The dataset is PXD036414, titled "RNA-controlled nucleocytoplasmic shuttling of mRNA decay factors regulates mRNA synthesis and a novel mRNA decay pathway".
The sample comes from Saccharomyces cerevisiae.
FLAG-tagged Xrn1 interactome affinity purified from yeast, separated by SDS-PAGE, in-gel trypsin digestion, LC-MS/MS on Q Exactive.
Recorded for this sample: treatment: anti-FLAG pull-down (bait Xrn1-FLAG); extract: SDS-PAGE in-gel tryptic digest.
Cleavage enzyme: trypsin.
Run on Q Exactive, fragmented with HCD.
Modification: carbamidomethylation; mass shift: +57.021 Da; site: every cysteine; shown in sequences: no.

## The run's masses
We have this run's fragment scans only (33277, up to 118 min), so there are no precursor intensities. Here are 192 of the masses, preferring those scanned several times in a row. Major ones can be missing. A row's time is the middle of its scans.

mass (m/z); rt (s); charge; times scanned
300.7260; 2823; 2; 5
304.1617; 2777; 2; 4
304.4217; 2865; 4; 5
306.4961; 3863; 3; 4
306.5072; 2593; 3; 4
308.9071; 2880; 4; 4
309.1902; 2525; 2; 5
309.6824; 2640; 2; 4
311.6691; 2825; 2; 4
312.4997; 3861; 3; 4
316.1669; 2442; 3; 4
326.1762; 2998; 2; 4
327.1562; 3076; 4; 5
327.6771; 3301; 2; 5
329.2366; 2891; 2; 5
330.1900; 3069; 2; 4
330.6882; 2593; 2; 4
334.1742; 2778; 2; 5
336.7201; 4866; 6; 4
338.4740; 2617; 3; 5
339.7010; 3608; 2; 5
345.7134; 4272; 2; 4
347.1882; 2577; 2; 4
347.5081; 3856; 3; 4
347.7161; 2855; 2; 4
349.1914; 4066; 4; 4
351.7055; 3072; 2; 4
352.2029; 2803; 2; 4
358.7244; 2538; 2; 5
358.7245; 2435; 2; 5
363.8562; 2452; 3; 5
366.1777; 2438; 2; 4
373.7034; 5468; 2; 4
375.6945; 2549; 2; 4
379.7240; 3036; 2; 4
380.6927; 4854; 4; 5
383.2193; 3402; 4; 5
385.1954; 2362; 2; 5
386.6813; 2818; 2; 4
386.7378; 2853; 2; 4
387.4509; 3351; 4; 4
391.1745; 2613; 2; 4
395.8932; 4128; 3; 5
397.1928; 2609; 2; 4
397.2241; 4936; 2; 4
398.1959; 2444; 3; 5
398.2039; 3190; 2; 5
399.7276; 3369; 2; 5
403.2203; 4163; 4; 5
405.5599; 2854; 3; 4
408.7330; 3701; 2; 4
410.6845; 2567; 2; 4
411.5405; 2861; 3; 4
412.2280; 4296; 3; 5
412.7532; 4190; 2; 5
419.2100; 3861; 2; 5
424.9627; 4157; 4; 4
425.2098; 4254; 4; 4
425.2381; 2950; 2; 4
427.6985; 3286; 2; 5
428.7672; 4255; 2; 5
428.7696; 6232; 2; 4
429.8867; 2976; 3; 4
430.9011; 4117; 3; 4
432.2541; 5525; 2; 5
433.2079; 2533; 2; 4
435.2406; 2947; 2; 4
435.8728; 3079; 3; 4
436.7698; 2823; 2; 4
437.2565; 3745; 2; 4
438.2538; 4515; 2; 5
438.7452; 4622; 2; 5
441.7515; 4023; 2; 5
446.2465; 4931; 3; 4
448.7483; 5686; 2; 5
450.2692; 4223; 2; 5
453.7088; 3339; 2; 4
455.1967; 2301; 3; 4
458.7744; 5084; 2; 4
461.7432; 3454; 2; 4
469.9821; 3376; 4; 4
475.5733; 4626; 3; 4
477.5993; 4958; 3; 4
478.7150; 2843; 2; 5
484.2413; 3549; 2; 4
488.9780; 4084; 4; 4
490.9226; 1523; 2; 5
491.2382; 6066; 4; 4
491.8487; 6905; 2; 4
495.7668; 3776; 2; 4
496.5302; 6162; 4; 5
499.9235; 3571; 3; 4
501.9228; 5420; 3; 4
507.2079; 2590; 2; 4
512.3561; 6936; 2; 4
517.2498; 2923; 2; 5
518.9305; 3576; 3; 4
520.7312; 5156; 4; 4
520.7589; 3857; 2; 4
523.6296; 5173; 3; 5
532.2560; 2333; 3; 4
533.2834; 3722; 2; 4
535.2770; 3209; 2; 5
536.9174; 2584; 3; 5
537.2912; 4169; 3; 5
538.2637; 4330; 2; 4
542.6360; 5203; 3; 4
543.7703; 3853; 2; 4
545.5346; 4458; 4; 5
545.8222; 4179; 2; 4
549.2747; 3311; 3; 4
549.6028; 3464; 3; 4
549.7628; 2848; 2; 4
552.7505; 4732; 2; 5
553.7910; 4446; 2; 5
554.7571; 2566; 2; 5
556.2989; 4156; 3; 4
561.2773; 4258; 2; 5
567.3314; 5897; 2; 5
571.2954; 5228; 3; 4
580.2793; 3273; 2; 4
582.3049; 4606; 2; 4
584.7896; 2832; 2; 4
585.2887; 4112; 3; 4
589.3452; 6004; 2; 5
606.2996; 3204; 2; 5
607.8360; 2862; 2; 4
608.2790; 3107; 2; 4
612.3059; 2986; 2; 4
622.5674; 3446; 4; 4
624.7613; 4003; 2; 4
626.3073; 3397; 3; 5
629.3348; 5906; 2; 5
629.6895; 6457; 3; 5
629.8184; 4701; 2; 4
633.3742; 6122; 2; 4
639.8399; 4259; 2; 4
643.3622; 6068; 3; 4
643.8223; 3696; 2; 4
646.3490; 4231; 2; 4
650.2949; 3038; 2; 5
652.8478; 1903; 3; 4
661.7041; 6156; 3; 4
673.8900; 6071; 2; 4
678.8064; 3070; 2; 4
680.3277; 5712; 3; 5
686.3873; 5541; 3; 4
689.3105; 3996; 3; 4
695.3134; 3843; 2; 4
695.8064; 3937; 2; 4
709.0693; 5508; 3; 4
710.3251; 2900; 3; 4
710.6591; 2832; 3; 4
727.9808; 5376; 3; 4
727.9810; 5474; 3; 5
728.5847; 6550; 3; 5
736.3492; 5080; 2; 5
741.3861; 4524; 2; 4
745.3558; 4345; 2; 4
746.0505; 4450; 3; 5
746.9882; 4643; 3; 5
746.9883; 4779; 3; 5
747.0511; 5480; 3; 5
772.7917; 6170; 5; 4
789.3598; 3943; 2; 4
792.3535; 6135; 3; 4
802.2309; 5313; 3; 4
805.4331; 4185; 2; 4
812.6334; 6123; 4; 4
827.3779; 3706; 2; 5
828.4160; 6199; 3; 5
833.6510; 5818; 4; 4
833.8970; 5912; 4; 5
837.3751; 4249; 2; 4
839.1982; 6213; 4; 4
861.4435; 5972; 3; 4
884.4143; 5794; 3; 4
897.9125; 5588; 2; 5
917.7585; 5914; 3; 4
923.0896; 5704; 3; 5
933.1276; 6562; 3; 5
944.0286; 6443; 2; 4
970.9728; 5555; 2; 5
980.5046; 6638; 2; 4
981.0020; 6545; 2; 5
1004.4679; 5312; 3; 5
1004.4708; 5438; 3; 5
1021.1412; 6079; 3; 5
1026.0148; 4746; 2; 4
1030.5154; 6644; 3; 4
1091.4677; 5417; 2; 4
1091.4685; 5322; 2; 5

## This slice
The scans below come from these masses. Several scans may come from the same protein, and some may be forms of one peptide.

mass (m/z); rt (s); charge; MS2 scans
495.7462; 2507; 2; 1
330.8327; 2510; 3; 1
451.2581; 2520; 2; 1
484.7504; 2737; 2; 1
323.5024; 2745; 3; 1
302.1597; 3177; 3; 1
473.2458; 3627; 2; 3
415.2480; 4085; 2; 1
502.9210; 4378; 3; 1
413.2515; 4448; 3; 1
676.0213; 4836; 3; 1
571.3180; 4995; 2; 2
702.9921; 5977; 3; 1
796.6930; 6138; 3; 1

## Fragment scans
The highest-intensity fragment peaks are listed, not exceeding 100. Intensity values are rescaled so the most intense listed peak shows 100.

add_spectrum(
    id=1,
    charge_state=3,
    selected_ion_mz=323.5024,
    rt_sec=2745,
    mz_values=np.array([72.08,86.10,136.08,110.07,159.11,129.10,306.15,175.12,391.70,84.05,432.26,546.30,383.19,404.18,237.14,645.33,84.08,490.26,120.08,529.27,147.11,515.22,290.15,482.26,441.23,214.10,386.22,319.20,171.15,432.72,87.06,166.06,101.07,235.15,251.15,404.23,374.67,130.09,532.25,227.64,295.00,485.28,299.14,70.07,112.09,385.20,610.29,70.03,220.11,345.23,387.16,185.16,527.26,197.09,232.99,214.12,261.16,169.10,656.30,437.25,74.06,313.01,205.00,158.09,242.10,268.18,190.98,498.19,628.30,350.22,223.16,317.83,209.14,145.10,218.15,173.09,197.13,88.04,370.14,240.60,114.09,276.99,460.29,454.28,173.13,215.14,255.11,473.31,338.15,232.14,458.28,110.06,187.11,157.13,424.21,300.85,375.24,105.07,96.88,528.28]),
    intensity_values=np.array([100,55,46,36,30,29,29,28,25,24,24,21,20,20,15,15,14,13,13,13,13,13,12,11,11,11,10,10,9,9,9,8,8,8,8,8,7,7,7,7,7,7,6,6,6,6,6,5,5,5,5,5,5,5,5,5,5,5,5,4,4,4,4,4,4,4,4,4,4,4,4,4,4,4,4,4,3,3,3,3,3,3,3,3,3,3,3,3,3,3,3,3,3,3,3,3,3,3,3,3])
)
Assignment: SVHLQNDR
Confidence: 99%
From: Ribosome biogenesis protein ENP2 (ENP2, P48234)
Ions assigned:
imm V	72.08
imm L/I	86.10
imm H	110.07
a2	159.11
y1	175.12
y6++	391.70
imm Q-NH3	84.05
y6-NH3++	383.19
int. VH	237.14
y5	645.33
y4-NH3	515.22
y2	290.15
y7++	441.23
y7-NH3++	432.72
imm N	87.06
imm Q	101.07
int. HL	251.15
y4	532.25
imm R-NH3	112.09
y3-NH3	387.16
b2-H2O	169.10
b4	437.25
y1-NH3	158.09
y5-NH3	628.30
int. VHL	350.22
int. HL-CO	223.16
prec-NH3+++	317.83
int. VH-CO	209.14
imm D	88.04
b2	187.11

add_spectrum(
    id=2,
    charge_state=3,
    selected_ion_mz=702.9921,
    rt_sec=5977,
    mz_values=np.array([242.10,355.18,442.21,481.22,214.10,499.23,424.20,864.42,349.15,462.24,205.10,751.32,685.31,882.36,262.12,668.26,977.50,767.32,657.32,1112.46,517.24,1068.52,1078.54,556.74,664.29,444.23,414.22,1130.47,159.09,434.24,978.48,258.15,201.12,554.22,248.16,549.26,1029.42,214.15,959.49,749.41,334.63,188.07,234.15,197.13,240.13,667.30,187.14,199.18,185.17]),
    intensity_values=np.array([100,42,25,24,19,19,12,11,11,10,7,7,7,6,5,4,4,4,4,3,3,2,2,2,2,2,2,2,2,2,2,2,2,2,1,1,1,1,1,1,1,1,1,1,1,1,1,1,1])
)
Assignment: HTDAENVDFTILSDDWTK
Confidence: 99%
From: Ribosome biogenesis protein ENP2 (ENP2, P48234)
Ions assigned:
y7	864.42
y6	751.32
b8	882.36
b6	668.26
y8	977.50
b7	767.32
b10-H2O	1112.46
y9	1078.54
b10-H2O++	556.74
y5	664.29
b10	1130.47
imm W	159.09
y3	434.24
b5	554.22
y2	248.16
y4	549.26
b9	1029.42
y8-H2O	959.49
b6++	334.63

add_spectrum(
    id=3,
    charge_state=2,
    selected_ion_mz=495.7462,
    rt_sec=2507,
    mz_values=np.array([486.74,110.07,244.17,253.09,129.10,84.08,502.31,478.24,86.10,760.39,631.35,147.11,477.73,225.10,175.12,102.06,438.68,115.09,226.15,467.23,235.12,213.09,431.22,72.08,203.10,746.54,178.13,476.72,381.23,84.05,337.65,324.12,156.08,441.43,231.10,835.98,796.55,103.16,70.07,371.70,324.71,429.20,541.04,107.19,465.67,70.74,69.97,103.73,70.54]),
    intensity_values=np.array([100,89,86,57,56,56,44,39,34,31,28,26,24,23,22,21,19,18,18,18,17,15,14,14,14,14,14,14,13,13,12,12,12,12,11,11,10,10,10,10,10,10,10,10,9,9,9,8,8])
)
Assignment: ETEEGAAKR
Confidence: 99%
From: Ribosome biogenesis protein ENP2 (ENP2, P48234)
Ions assigned:
prec-H2O++	486.74
imm K-NH3	84.08
y5	502.31
y7	760.39
y6	631.35
y1	175.12
a1	102.06
b2-H2O	213.09
y8++	431.22
a2	203.10
imm E-H2O	84.05
b2	231.10
y7-H2O++	371.70

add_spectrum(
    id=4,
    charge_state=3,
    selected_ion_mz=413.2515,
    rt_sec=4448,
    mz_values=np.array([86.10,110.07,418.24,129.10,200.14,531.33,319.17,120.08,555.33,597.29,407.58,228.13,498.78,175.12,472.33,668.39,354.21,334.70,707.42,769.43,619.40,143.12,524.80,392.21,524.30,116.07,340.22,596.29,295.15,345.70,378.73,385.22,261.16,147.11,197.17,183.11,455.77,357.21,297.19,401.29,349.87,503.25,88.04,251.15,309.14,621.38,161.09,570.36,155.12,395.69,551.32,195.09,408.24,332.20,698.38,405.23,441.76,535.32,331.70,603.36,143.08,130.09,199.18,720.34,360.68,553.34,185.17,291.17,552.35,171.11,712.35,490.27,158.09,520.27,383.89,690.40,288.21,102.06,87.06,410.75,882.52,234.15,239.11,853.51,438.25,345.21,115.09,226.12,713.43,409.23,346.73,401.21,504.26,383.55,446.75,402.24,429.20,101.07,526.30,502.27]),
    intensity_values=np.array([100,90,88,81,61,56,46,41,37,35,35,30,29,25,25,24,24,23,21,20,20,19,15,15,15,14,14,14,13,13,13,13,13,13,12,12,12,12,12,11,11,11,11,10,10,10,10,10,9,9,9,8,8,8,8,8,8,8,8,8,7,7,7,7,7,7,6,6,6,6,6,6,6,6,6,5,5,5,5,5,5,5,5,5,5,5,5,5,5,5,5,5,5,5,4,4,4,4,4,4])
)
Assignment: KLNLTHLVGSR
Confidence: 99%
From: Ribosome biogenesis protein ENP2 (ENP2, P48234)
Ions assigned:
imm L/I	86.10
imm H	110.07
y4	418.24
int. LN-CO	200.14
y5	531.33
y3	319.17
y10++	555.33
prec-NH3+++	407.58
int. LN	228.13
y9++	498.78
y1	175.12
y6	668.39
b6++	354.21
y6++	334.70
b6	707.42
y7	769.43
b6-NH3++	345.70
y7++	385.22
int. LVGS	357.21
int. HL	251.15
b5	570.36
y8++	441.76
b5-H2O	552.35
y9-NH3++	490.27
y1-NH3	158.09
b6-NH3	690.40
imm N	87.06
b7++	410.75
y8	882.52
int. TH	239.11
b6-H2O++	345.21
y4-NH3	401.21
b7-NH3++	402.24

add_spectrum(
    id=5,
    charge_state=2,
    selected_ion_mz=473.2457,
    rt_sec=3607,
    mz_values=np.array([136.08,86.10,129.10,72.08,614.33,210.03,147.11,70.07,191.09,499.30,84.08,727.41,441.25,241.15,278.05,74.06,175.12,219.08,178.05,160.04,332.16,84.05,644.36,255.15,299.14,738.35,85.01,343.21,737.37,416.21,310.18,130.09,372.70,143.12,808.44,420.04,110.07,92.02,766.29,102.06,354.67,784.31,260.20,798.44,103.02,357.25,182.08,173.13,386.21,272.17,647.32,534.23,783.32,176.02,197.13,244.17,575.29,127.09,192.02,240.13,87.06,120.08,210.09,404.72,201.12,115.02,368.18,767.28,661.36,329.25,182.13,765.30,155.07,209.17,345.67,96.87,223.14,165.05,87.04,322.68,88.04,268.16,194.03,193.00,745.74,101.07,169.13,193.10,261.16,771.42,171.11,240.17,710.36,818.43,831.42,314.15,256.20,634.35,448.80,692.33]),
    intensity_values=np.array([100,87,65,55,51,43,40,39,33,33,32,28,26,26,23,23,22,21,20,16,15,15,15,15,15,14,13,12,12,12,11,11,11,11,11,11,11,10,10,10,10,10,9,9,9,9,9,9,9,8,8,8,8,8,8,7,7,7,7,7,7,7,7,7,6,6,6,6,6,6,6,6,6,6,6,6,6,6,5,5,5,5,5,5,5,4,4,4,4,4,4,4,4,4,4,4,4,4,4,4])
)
Assignment: M[+15.9949]ATPREPK
Confidence: 40%
Other candidates: none of these (confidence 60%)
From: Nonhistone chromosomal protein (NHP6A, A6ZWU2), if the peptide is right
Ions assigned:
y1-H2O	129.10
y1	147.11
imm P	70.07
a2	191.09
imm K-NH3	84.08
y6	727.41
prec-CH4SO++	441.25
imm T	74.06
b2	219.08
imm E-H2O	84.05
y1-NH3	130.09
imm E	102.06
y7	798.44
y2	244.17

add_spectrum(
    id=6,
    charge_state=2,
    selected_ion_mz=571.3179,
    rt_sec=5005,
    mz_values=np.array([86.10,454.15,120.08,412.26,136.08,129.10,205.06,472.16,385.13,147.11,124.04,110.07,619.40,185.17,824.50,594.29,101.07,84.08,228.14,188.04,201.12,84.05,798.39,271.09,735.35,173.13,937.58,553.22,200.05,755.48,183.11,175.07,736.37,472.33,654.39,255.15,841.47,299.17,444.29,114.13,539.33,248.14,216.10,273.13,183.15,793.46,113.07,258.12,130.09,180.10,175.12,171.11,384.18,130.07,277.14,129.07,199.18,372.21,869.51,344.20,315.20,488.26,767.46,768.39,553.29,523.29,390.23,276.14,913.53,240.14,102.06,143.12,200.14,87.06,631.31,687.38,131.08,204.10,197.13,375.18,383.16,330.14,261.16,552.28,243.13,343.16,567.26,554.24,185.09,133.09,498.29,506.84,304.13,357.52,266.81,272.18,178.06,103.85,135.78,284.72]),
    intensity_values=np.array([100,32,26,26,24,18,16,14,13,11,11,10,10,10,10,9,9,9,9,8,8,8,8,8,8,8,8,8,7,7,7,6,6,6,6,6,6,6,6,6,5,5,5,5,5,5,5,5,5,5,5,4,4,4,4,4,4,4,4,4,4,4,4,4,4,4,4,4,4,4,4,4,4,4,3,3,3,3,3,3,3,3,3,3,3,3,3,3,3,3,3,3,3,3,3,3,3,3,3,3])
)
Assignment: GM[+15.9949]LGLLEPPAK
Confidence: 99%
From: DNA-directed RNA polymerase III subunit RPC1 (RPO31, P04051)
Ions assigned:
imm L/I	86.10
y4	412.26
y1-H2O	129.10
b2	205.06
y1	147.11
y8	824.50
imm K-NH3	84.08
y2-NH3	201.12
imm E-H2O	84.05
y9	937.58
y6	654.39
prec-CH4SO++	539.33
y1-NH3	130.09
y3	315.20
b5	488.26
y7	767.46
y5-H2O	523.29
imm E	102.06
y2-H2O	200.14
b4	375.18

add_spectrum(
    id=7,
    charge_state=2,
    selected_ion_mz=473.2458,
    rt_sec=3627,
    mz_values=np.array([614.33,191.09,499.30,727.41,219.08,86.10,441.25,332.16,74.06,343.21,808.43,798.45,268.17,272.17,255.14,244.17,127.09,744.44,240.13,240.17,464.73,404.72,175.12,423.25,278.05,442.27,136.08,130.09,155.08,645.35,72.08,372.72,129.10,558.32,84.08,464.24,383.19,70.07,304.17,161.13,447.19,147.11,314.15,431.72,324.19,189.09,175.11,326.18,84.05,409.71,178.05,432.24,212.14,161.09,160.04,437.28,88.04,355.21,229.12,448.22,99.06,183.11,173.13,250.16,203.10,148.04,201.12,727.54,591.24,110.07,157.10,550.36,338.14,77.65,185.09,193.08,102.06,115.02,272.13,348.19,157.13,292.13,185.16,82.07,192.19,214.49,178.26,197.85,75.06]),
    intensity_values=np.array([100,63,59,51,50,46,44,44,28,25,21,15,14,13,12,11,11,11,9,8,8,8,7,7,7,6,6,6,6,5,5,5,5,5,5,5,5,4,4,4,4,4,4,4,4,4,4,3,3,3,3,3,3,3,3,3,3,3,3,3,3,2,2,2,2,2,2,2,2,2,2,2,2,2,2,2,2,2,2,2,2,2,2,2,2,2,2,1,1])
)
Assignment: M[+15.9949]ATPREPK
Confidence: 35%
Other candidates: none of these (confidence 65%)
From: Nonhistone chromosomal protein (NHP6A, A6ZWU2), if the peptide is right
Ions assigned:
a2	191.09
y6	727.41
b2	219.08
prec-CH4SO++	441.25
imm T	74.06
y7	798.45
y2	244.17
prec-NH3++	464.73
y1-NH3	130.09
b2-CH4SO	155.08
y1-H2O	129.10
imm K-NH3	84.08
prec-H2O++	464.24
imm P	70.07
y1	147.11
imm E-H2O	84.05
y6-H2O++	355.21
imm E	102.06
a3	292.13

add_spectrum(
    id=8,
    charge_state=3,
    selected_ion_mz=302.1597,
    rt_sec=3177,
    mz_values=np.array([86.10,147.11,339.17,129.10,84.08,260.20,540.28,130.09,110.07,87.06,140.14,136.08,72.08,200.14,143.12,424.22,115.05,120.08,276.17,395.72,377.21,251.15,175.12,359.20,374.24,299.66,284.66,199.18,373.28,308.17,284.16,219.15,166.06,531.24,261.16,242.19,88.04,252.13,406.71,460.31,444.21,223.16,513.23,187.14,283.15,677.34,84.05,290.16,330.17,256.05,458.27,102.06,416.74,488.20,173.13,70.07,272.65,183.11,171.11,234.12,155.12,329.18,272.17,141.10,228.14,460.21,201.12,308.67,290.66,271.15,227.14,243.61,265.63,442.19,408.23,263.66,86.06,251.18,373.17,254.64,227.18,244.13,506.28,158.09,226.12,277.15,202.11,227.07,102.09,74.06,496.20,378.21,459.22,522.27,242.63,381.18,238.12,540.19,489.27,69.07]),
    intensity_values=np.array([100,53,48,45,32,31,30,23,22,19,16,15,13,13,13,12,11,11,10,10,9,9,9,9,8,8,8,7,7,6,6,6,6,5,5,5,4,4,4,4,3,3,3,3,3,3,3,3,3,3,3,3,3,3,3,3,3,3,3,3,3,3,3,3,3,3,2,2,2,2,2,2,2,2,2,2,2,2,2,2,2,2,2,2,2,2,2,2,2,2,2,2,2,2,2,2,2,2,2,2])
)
Assignment: GGLHYTTR
Confidence: 99%
From: Ribosome biogenesis protein ENP2 (ENP2, P48234)
Ions assigned:
imm L/I	86.10
y5++	339.17
y4	540.28
imm H	110.07
a2	87.06
imm Y	136.08
a3	200.14
int. GL-CO	143.12
y7++	424.22
b2	115.05
y2	276.17
y6++	395.72
y3	377.21
int. LH	251.15
y1	175.12
y3-H2O	359.20
int. GLH	308.17
int. LH-CO	223.16
y7+++	283.15
y5	677.34
y5-H2O++	330.17
int. GL	171.11
b3	228.14
y1-NH3	158.09
imm T	74.06
y4-H2O	522.27
Likely co-fragmented peptide: AKEDSLIK (3+, m/z 301.84): y1 147.11, y2 260.20, b3 329.18, y3 373.28, b4 444.21, y4 460.31, b5 531.24

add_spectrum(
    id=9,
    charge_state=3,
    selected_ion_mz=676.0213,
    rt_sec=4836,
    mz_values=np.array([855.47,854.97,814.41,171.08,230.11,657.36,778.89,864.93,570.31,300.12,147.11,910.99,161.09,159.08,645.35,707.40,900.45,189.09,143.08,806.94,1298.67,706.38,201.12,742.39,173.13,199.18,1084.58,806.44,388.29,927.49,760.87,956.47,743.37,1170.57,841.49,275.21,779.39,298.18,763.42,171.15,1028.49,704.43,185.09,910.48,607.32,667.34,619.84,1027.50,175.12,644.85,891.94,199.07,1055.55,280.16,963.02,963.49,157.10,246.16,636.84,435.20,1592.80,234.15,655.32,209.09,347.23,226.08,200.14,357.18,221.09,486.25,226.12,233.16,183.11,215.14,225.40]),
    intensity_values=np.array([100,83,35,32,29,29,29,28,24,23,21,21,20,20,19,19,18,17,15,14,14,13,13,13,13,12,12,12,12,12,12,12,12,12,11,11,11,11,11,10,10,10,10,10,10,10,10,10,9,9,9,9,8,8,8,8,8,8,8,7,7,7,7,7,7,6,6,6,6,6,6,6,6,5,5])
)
Assignment: TSEPSIIKDQGYGFDIKK
Confidence: 99%
From: Ribosome biogenesis protein ENP2 (ENP2, P48234)
Ions assigned:
y15++ isotope	855.47
y15++	854.97
b2-H2O	171.08
y15+++	570.31
b3-H2O	300.12
y1	147.11
a2	161.09
y6	707.40
b2	189.09
y14++ isotope	806.94
y11	1298.67
y12++	706.38
y14++	806.44
y3	388.29
y8	927.49
y10	1170.57
y2	275.21
int. PSI	298.18
y9	1055.55
int. PSI-H2O	280.16
y17++	963.02
b9++	486.25

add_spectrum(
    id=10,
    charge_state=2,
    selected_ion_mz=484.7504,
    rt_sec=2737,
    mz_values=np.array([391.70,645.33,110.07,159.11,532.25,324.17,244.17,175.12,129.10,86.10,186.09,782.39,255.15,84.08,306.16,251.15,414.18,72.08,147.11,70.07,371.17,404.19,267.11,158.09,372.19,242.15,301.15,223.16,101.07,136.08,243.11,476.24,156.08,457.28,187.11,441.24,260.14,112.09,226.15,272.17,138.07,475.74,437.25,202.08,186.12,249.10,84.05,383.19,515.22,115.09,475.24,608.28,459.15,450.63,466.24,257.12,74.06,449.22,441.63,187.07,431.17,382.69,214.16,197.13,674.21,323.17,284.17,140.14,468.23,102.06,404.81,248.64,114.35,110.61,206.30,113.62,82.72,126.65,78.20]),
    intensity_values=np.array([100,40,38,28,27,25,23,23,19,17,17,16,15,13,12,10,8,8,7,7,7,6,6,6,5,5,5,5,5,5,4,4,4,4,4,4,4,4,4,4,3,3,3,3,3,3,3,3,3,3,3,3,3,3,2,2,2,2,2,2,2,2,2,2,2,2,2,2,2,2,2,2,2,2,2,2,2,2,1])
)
Same neutral mass as scan 1, at another charge and at about the same time. Shared peaks include that scan's b2, b4, y1, y4, y5, y6++ and y7++.
Assignment: SVHLQNDR
Confidence: 99%
From: Ribosome biogenesis protein ENP2 (ENP2, P48234)
Ions assigned:
y6++	391.70
y5	645.33
imm H	110.07
a2	159.11
y4	532.25
b3	324.17
y1	175.12
imm L/I	86.10
y6	782.39
b3-H2O	306.16
int. HL	251.15
imm V	72.08
y3	404.19
y1-NH3	158.09
int. LQ	242.15
int. HL-CO	223.16
imm Q	101.07
int. QN	243.11
prec-NH3++	476.24
b2	187.11
y7++	441.24
imm R-NH3	112.09
prec-H2O++	475.74
b4	437.25
imm Q-NH3	84.05
y6-NH3++	383.19
y4-NH3	515.22
y6-H2O++	382.69
int. LQ-CO	214.16
y5++	323.17

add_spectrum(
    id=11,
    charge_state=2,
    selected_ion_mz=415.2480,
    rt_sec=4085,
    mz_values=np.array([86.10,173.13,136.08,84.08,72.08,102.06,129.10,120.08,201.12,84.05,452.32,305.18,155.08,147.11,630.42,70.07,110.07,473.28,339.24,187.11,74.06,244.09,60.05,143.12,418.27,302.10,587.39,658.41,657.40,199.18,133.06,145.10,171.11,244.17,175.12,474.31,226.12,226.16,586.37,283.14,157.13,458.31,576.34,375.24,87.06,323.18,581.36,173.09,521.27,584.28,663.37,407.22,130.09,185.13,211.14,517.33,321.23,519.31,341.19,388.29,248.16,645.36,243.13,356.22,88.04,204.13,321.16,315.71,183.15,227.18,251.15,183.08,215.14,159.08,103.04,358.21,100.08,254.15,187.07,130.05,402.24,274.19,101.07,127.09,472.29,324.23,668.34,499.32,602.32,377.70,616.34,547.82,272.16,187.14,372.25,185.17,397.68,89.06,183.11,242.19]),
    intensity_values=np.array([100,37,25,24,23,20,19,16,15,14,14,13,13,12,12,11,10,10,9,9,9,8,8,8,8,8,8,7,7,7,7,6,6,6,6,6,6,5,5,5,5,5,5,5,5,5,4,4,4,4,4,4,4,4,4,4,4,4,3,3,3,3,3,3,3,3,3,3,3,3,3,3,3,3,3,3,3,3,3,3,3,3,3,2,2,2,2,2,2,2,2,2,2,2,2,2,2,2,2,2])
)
Assignment: ATALANLR
Confidence: 95%
From: DNA-directed RNA polymerase III subunit RPC1 (RPO31, P04051)
Ions assigned:
imm L/I	86.10
b2-H2O	155.08
y4	473.28
imm T	74.06
y6	657.40
a2	145.10
y1	175.12
b3-H2O	226.12
y5	586.37
imm N	87.06
b2	173.09
y3	402.24

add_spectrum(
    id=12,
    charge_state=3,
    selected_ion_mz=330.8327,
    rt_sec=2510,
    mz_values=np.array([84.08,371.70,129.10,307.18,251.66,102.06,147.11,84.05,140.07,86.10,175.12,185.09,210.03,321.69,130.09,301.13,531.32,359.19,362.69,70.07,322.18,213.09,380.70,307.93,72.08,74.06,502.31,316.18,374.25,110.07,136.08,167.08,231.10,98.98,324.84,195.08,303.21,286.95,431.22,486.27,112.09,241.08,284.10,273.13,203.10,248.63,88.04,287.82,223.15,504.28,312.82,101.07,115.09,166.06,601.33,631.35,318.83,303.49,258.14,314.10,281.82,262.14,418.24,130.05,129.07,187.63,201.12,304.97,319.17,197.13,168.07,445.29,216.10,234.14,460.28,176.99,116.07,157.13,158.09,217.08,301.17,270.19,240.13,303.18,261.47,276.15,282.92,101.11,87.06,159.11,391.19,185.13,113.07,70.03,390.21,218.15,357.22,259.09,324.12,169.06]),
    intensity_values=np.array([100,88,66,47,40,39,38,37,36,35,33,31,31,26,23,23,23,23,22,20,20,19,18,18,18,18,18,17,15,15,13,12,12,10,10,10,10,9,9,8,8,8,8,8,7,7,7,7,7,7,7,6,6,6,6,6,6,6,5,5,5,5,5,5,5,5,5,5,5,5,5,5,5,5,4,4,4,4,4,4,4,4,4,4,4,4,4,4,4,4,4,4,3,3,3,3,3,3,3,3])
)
The same neutral mass as scan 3, at another charge and at about the same time. Shared peaks include scan 3's b2, y1, y5, y6 and y8++.
Assignment: ETEEGAAKR
Confidence: 99%
From: Ribosome biogenesis protein ENP2 (ENP2, P48234)
Ions assigned:
imm K-NH3	84.08
y7-H2O++	371.70
y6-H2O++	307.18
y5++	251.66
a1	102.06
imm E-H2O	84.05
y1	175.12
b2-H2O	213.09
y7++	380.70
imm T	74.06
y5	502.31
y6++	316.18
y3	374.25
b2	231.10
y2	303.21
y8++	431.22
imm R-NH3	112.09
a2	203.10
y8+++	287.82
y4++	223.15
y6	631.35
y3++	187.63
y4	445.29
y1-NH3	158.09
imm K	101.11
y3-NH3	357.22

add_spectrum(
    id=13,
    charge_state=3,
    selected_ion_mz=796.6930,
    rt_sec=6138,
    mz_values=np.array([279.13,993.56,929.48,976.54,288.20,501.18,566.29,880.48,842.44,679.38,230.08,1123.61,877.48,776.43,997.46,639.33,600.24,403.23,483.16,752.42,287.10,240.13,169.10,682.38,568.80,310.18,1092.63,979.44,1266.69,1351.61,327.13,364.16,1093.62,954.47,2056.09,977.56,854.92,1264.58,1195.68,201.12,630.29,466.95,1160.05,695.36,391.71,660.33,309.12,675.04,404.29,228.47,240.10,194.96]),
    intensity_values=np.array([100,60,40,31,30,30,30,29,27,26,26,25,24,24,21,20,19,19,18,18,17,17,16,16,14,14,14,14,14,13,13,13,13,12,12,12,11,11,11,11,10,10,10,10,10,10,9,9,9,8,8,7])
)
Assignment: NDGLTFACGTSN[+0.9840]GYSYIYDLR
Confidence: 85%
Other candidates: NDGLTFACGTSNGYSYIYDLR selected as M+1 (confidence 5%)
Deamidation and a 13C precursor both add about 1 Da.
From: Ribosome biogenesis protein ENP2 (ENP2, P48234)
Ions assigned under the best match:
y7	929.48
y2	288.20
y4	566.29
y6	842.44
y5	679.38
b2	230.08
y3	403.23
b3	287.10
y11	1351.61
y10	1264.58
b6-H2O	630.29

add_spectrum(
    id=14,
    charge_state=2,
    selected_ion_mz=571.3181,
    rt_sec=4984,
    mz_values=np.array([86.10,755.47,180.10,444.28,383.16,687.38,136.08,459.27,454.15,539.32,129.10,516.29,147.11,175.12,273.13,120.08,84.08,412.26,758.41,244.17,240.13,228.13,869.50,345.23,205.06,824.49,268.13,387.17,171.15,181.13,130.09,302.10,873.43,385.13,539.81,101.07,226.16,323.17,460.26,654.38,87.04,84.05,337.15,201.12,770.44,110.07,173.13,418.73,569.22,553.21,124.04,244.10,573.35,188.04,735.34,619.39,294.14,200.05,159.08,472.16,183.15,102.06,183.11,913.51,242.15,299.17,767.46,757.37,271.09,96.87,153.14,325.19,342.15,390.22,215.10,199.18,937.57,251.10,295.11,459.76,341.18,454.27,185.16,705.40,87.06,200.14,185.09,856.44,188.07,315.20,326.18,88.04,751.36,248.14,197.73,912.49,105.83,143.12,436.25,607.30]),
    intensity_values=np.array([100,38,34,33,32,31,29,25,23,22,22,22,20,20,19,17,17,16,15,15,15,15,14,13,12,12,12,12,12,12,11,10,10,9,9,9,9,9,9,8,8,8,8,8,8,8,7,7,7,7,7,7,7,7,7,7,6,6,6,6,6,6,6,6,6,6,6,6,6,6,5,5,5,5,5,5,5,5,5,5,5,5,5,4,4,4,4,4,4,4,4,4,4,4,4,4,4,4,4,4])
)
The same precursor as scan 6 and at about the same time. The peaks in common include that scan's b2, y1, y3, y4, y6, y7, y8 and y9.
Assignment: GM[+15.9949]LGLLEPPAK
Confidence: 98%
From: DNA-directed RNA polymerase III subunit RPC1 (RPO31, P04051)
Ions assigned:
imm L/I	86.10
prec-CH4SO++	539.32
y1-H2O	129.10
y1	147.11
imm K-NH3	84.08
y4	412.26
b2	205.06
y8	824.49
y1-NH3	130.09
y6	654.38
imm E-H2O	84.05
y2-NH3	201.12
imm E	102.06
y7	767.46
y9	937.57
y2-H2O	200.14
y3	315.20

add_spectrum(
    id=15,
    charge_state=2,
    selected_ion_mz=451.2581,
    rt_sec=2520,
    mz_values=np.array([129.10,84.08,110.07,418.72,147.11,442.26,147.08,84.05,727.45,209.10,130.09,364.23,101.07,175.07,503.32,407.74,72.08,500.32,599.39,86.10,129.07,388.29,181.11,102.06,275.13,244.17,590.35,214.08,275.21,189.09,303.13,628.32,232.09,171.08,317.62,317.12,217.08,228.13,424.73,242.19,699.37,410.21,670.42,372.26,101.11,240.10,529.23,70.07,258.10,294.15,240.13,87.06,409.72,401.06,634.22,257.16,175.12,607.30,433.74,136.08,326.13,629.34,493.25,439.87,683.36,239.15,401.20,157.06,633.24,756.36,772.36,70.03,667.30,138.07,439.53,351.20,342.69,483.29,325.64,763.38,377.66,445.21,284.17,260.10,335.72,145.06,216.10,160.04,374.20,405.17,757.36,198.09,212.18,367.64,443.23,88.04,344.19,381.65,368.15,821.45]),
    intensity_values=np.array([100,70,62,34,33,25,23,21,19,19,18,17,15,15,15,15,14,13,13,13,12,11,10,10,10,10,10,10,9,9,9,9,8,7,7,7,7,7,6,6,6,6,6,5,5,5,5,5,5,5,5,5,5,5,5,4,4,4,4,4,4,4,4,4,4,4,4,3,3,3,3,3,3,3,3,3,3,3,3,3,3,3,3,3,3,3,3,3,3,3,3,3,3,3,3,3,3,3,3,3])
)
Assignment: SSGAVQKPK
Confidence: 99%
From: Ribosome biogenesis protein ENP2 (ENP2, P48234)
Ions assigned:
y1-H2O	129.10
imm K-NH3	84.08
y1	147.11
prec-H2O++	442.26
a2	147.08
imm Q-NH3	84.05
y7	727.45
y1-NH3	130.09
y7++	364.23
imm Q	101.07
b2	175.07
y8++	407.74
imm V	72.08
y4	500.32
y5	599.39
y2	244.17
b3-H2O	214.08
b4	303.13
b3	232.09
int. GAV	228.13
y6	670.42
y3	372.26
imm K	101.11
imm P	70.07
b2-H2O	157.06
y4-NH3	483.29
y6++	335.72
int. SGA	216.10
int. SGA-H2O	198.09

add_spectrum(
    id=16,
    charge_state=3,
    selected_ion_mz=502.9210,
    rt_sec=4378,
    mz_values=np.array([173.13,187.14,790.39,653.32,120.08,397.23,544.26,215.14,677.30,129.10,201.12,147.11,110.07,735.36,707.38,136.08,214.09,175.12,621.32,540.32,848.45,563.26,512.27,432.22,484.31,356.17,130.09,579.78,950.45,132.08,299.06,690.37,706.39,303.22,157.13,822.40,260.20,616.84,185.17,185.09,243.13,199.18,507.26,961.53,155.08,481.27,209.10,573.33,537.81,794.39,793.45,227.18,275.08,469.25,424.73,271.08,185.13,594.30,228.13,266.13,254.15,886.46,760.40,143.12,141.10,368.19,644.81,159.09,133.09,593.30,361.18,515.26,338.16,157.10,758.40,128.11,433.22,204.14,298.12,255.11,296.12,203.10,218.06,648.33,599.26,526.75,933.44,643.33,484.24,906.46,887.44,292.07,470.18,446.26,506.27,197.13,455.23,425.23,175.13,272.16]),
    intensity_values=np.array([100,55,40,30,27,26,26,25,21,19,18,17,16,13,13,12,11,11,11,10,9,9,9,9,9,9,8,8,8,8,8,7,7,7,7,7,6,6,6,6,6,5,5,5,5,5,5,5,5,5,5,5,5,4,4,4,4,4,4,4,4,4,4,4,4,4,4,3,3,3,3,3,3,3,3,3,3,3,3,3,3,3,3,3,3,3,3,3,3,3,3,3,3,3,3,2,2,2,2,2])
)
Assignment: NCSAILLSETDKR
Confidence: 90%
Other candidates: SLFAHQDSIM[+15.9949]NVK selected as M+1 (confidence 5%)
Another sequence also explains some of the peaks.
From: DNA-directed RNA polymerase III subunit RPC1 (RPO31, P04051)
Ions assigned under the best match:
y6	735.36
y1	175.12
y7	848.45
y2	303.22
y11++	616.84
y8	961.53
y8++	481.27
y10++	573.33
y9++	537.81
b2	275.08
y7++	424.73
y6++	368.19
y5	648.33

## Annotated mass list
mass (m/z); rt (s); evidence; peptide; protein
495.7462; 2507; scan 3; ETEEGAAKR; ENP2
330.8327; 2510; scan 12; ETEEGAAKR; ENP2
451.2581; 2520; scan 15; SSGAVQKPK; ENP2
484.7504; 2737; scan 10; SVHLQNDR; ENP2
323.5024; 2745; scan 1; SVHLQNDR; ENP2
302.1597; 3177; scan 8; GGLHYTTR; ENP2
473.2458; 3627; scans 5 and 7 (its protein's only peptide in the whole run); M[+15.9949]ATPREPK (only a guess); NHP6A, if the peptide is right (rests on one peptide)
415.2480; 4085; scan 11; ATALANLR; RPO31
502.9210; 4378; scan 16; NCSAILLSETDKR; RPO31
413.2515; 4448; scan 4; KLNLTHLVGSR; ENP2
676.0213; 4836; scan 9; TSEPSIIKDQGYGFDIKK; ENP2
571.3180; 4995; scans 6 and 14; GM[+15.9949]LGLLEPPAK; RPO31
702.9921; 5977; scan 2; HTDAENVDFTILSDDWTK; ENP2
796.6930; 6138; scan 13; NDGLTFACGTSN[+0.9840]GYSYIYDLR; ENP2

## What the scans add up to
- Scans 1, 2, 3, 4, 8, 9, 10, 12, 13 and 15: 8 peptides of Ribosome biogenesis protein ENP2 (ENP2, P48234). These scans cover residues 96-121, 129-136, 238-276, 385-395, 445-453 and 511-519 of its 707 residues.
- Scans 6, 11, 14 and 16: 3 peptides of DNA-directed RNA polymerase III subunit RPC1 (RPO31, P04051). These scans cover residues 109-121, 1016-1023 and 1027-1037 of its 1460 residues.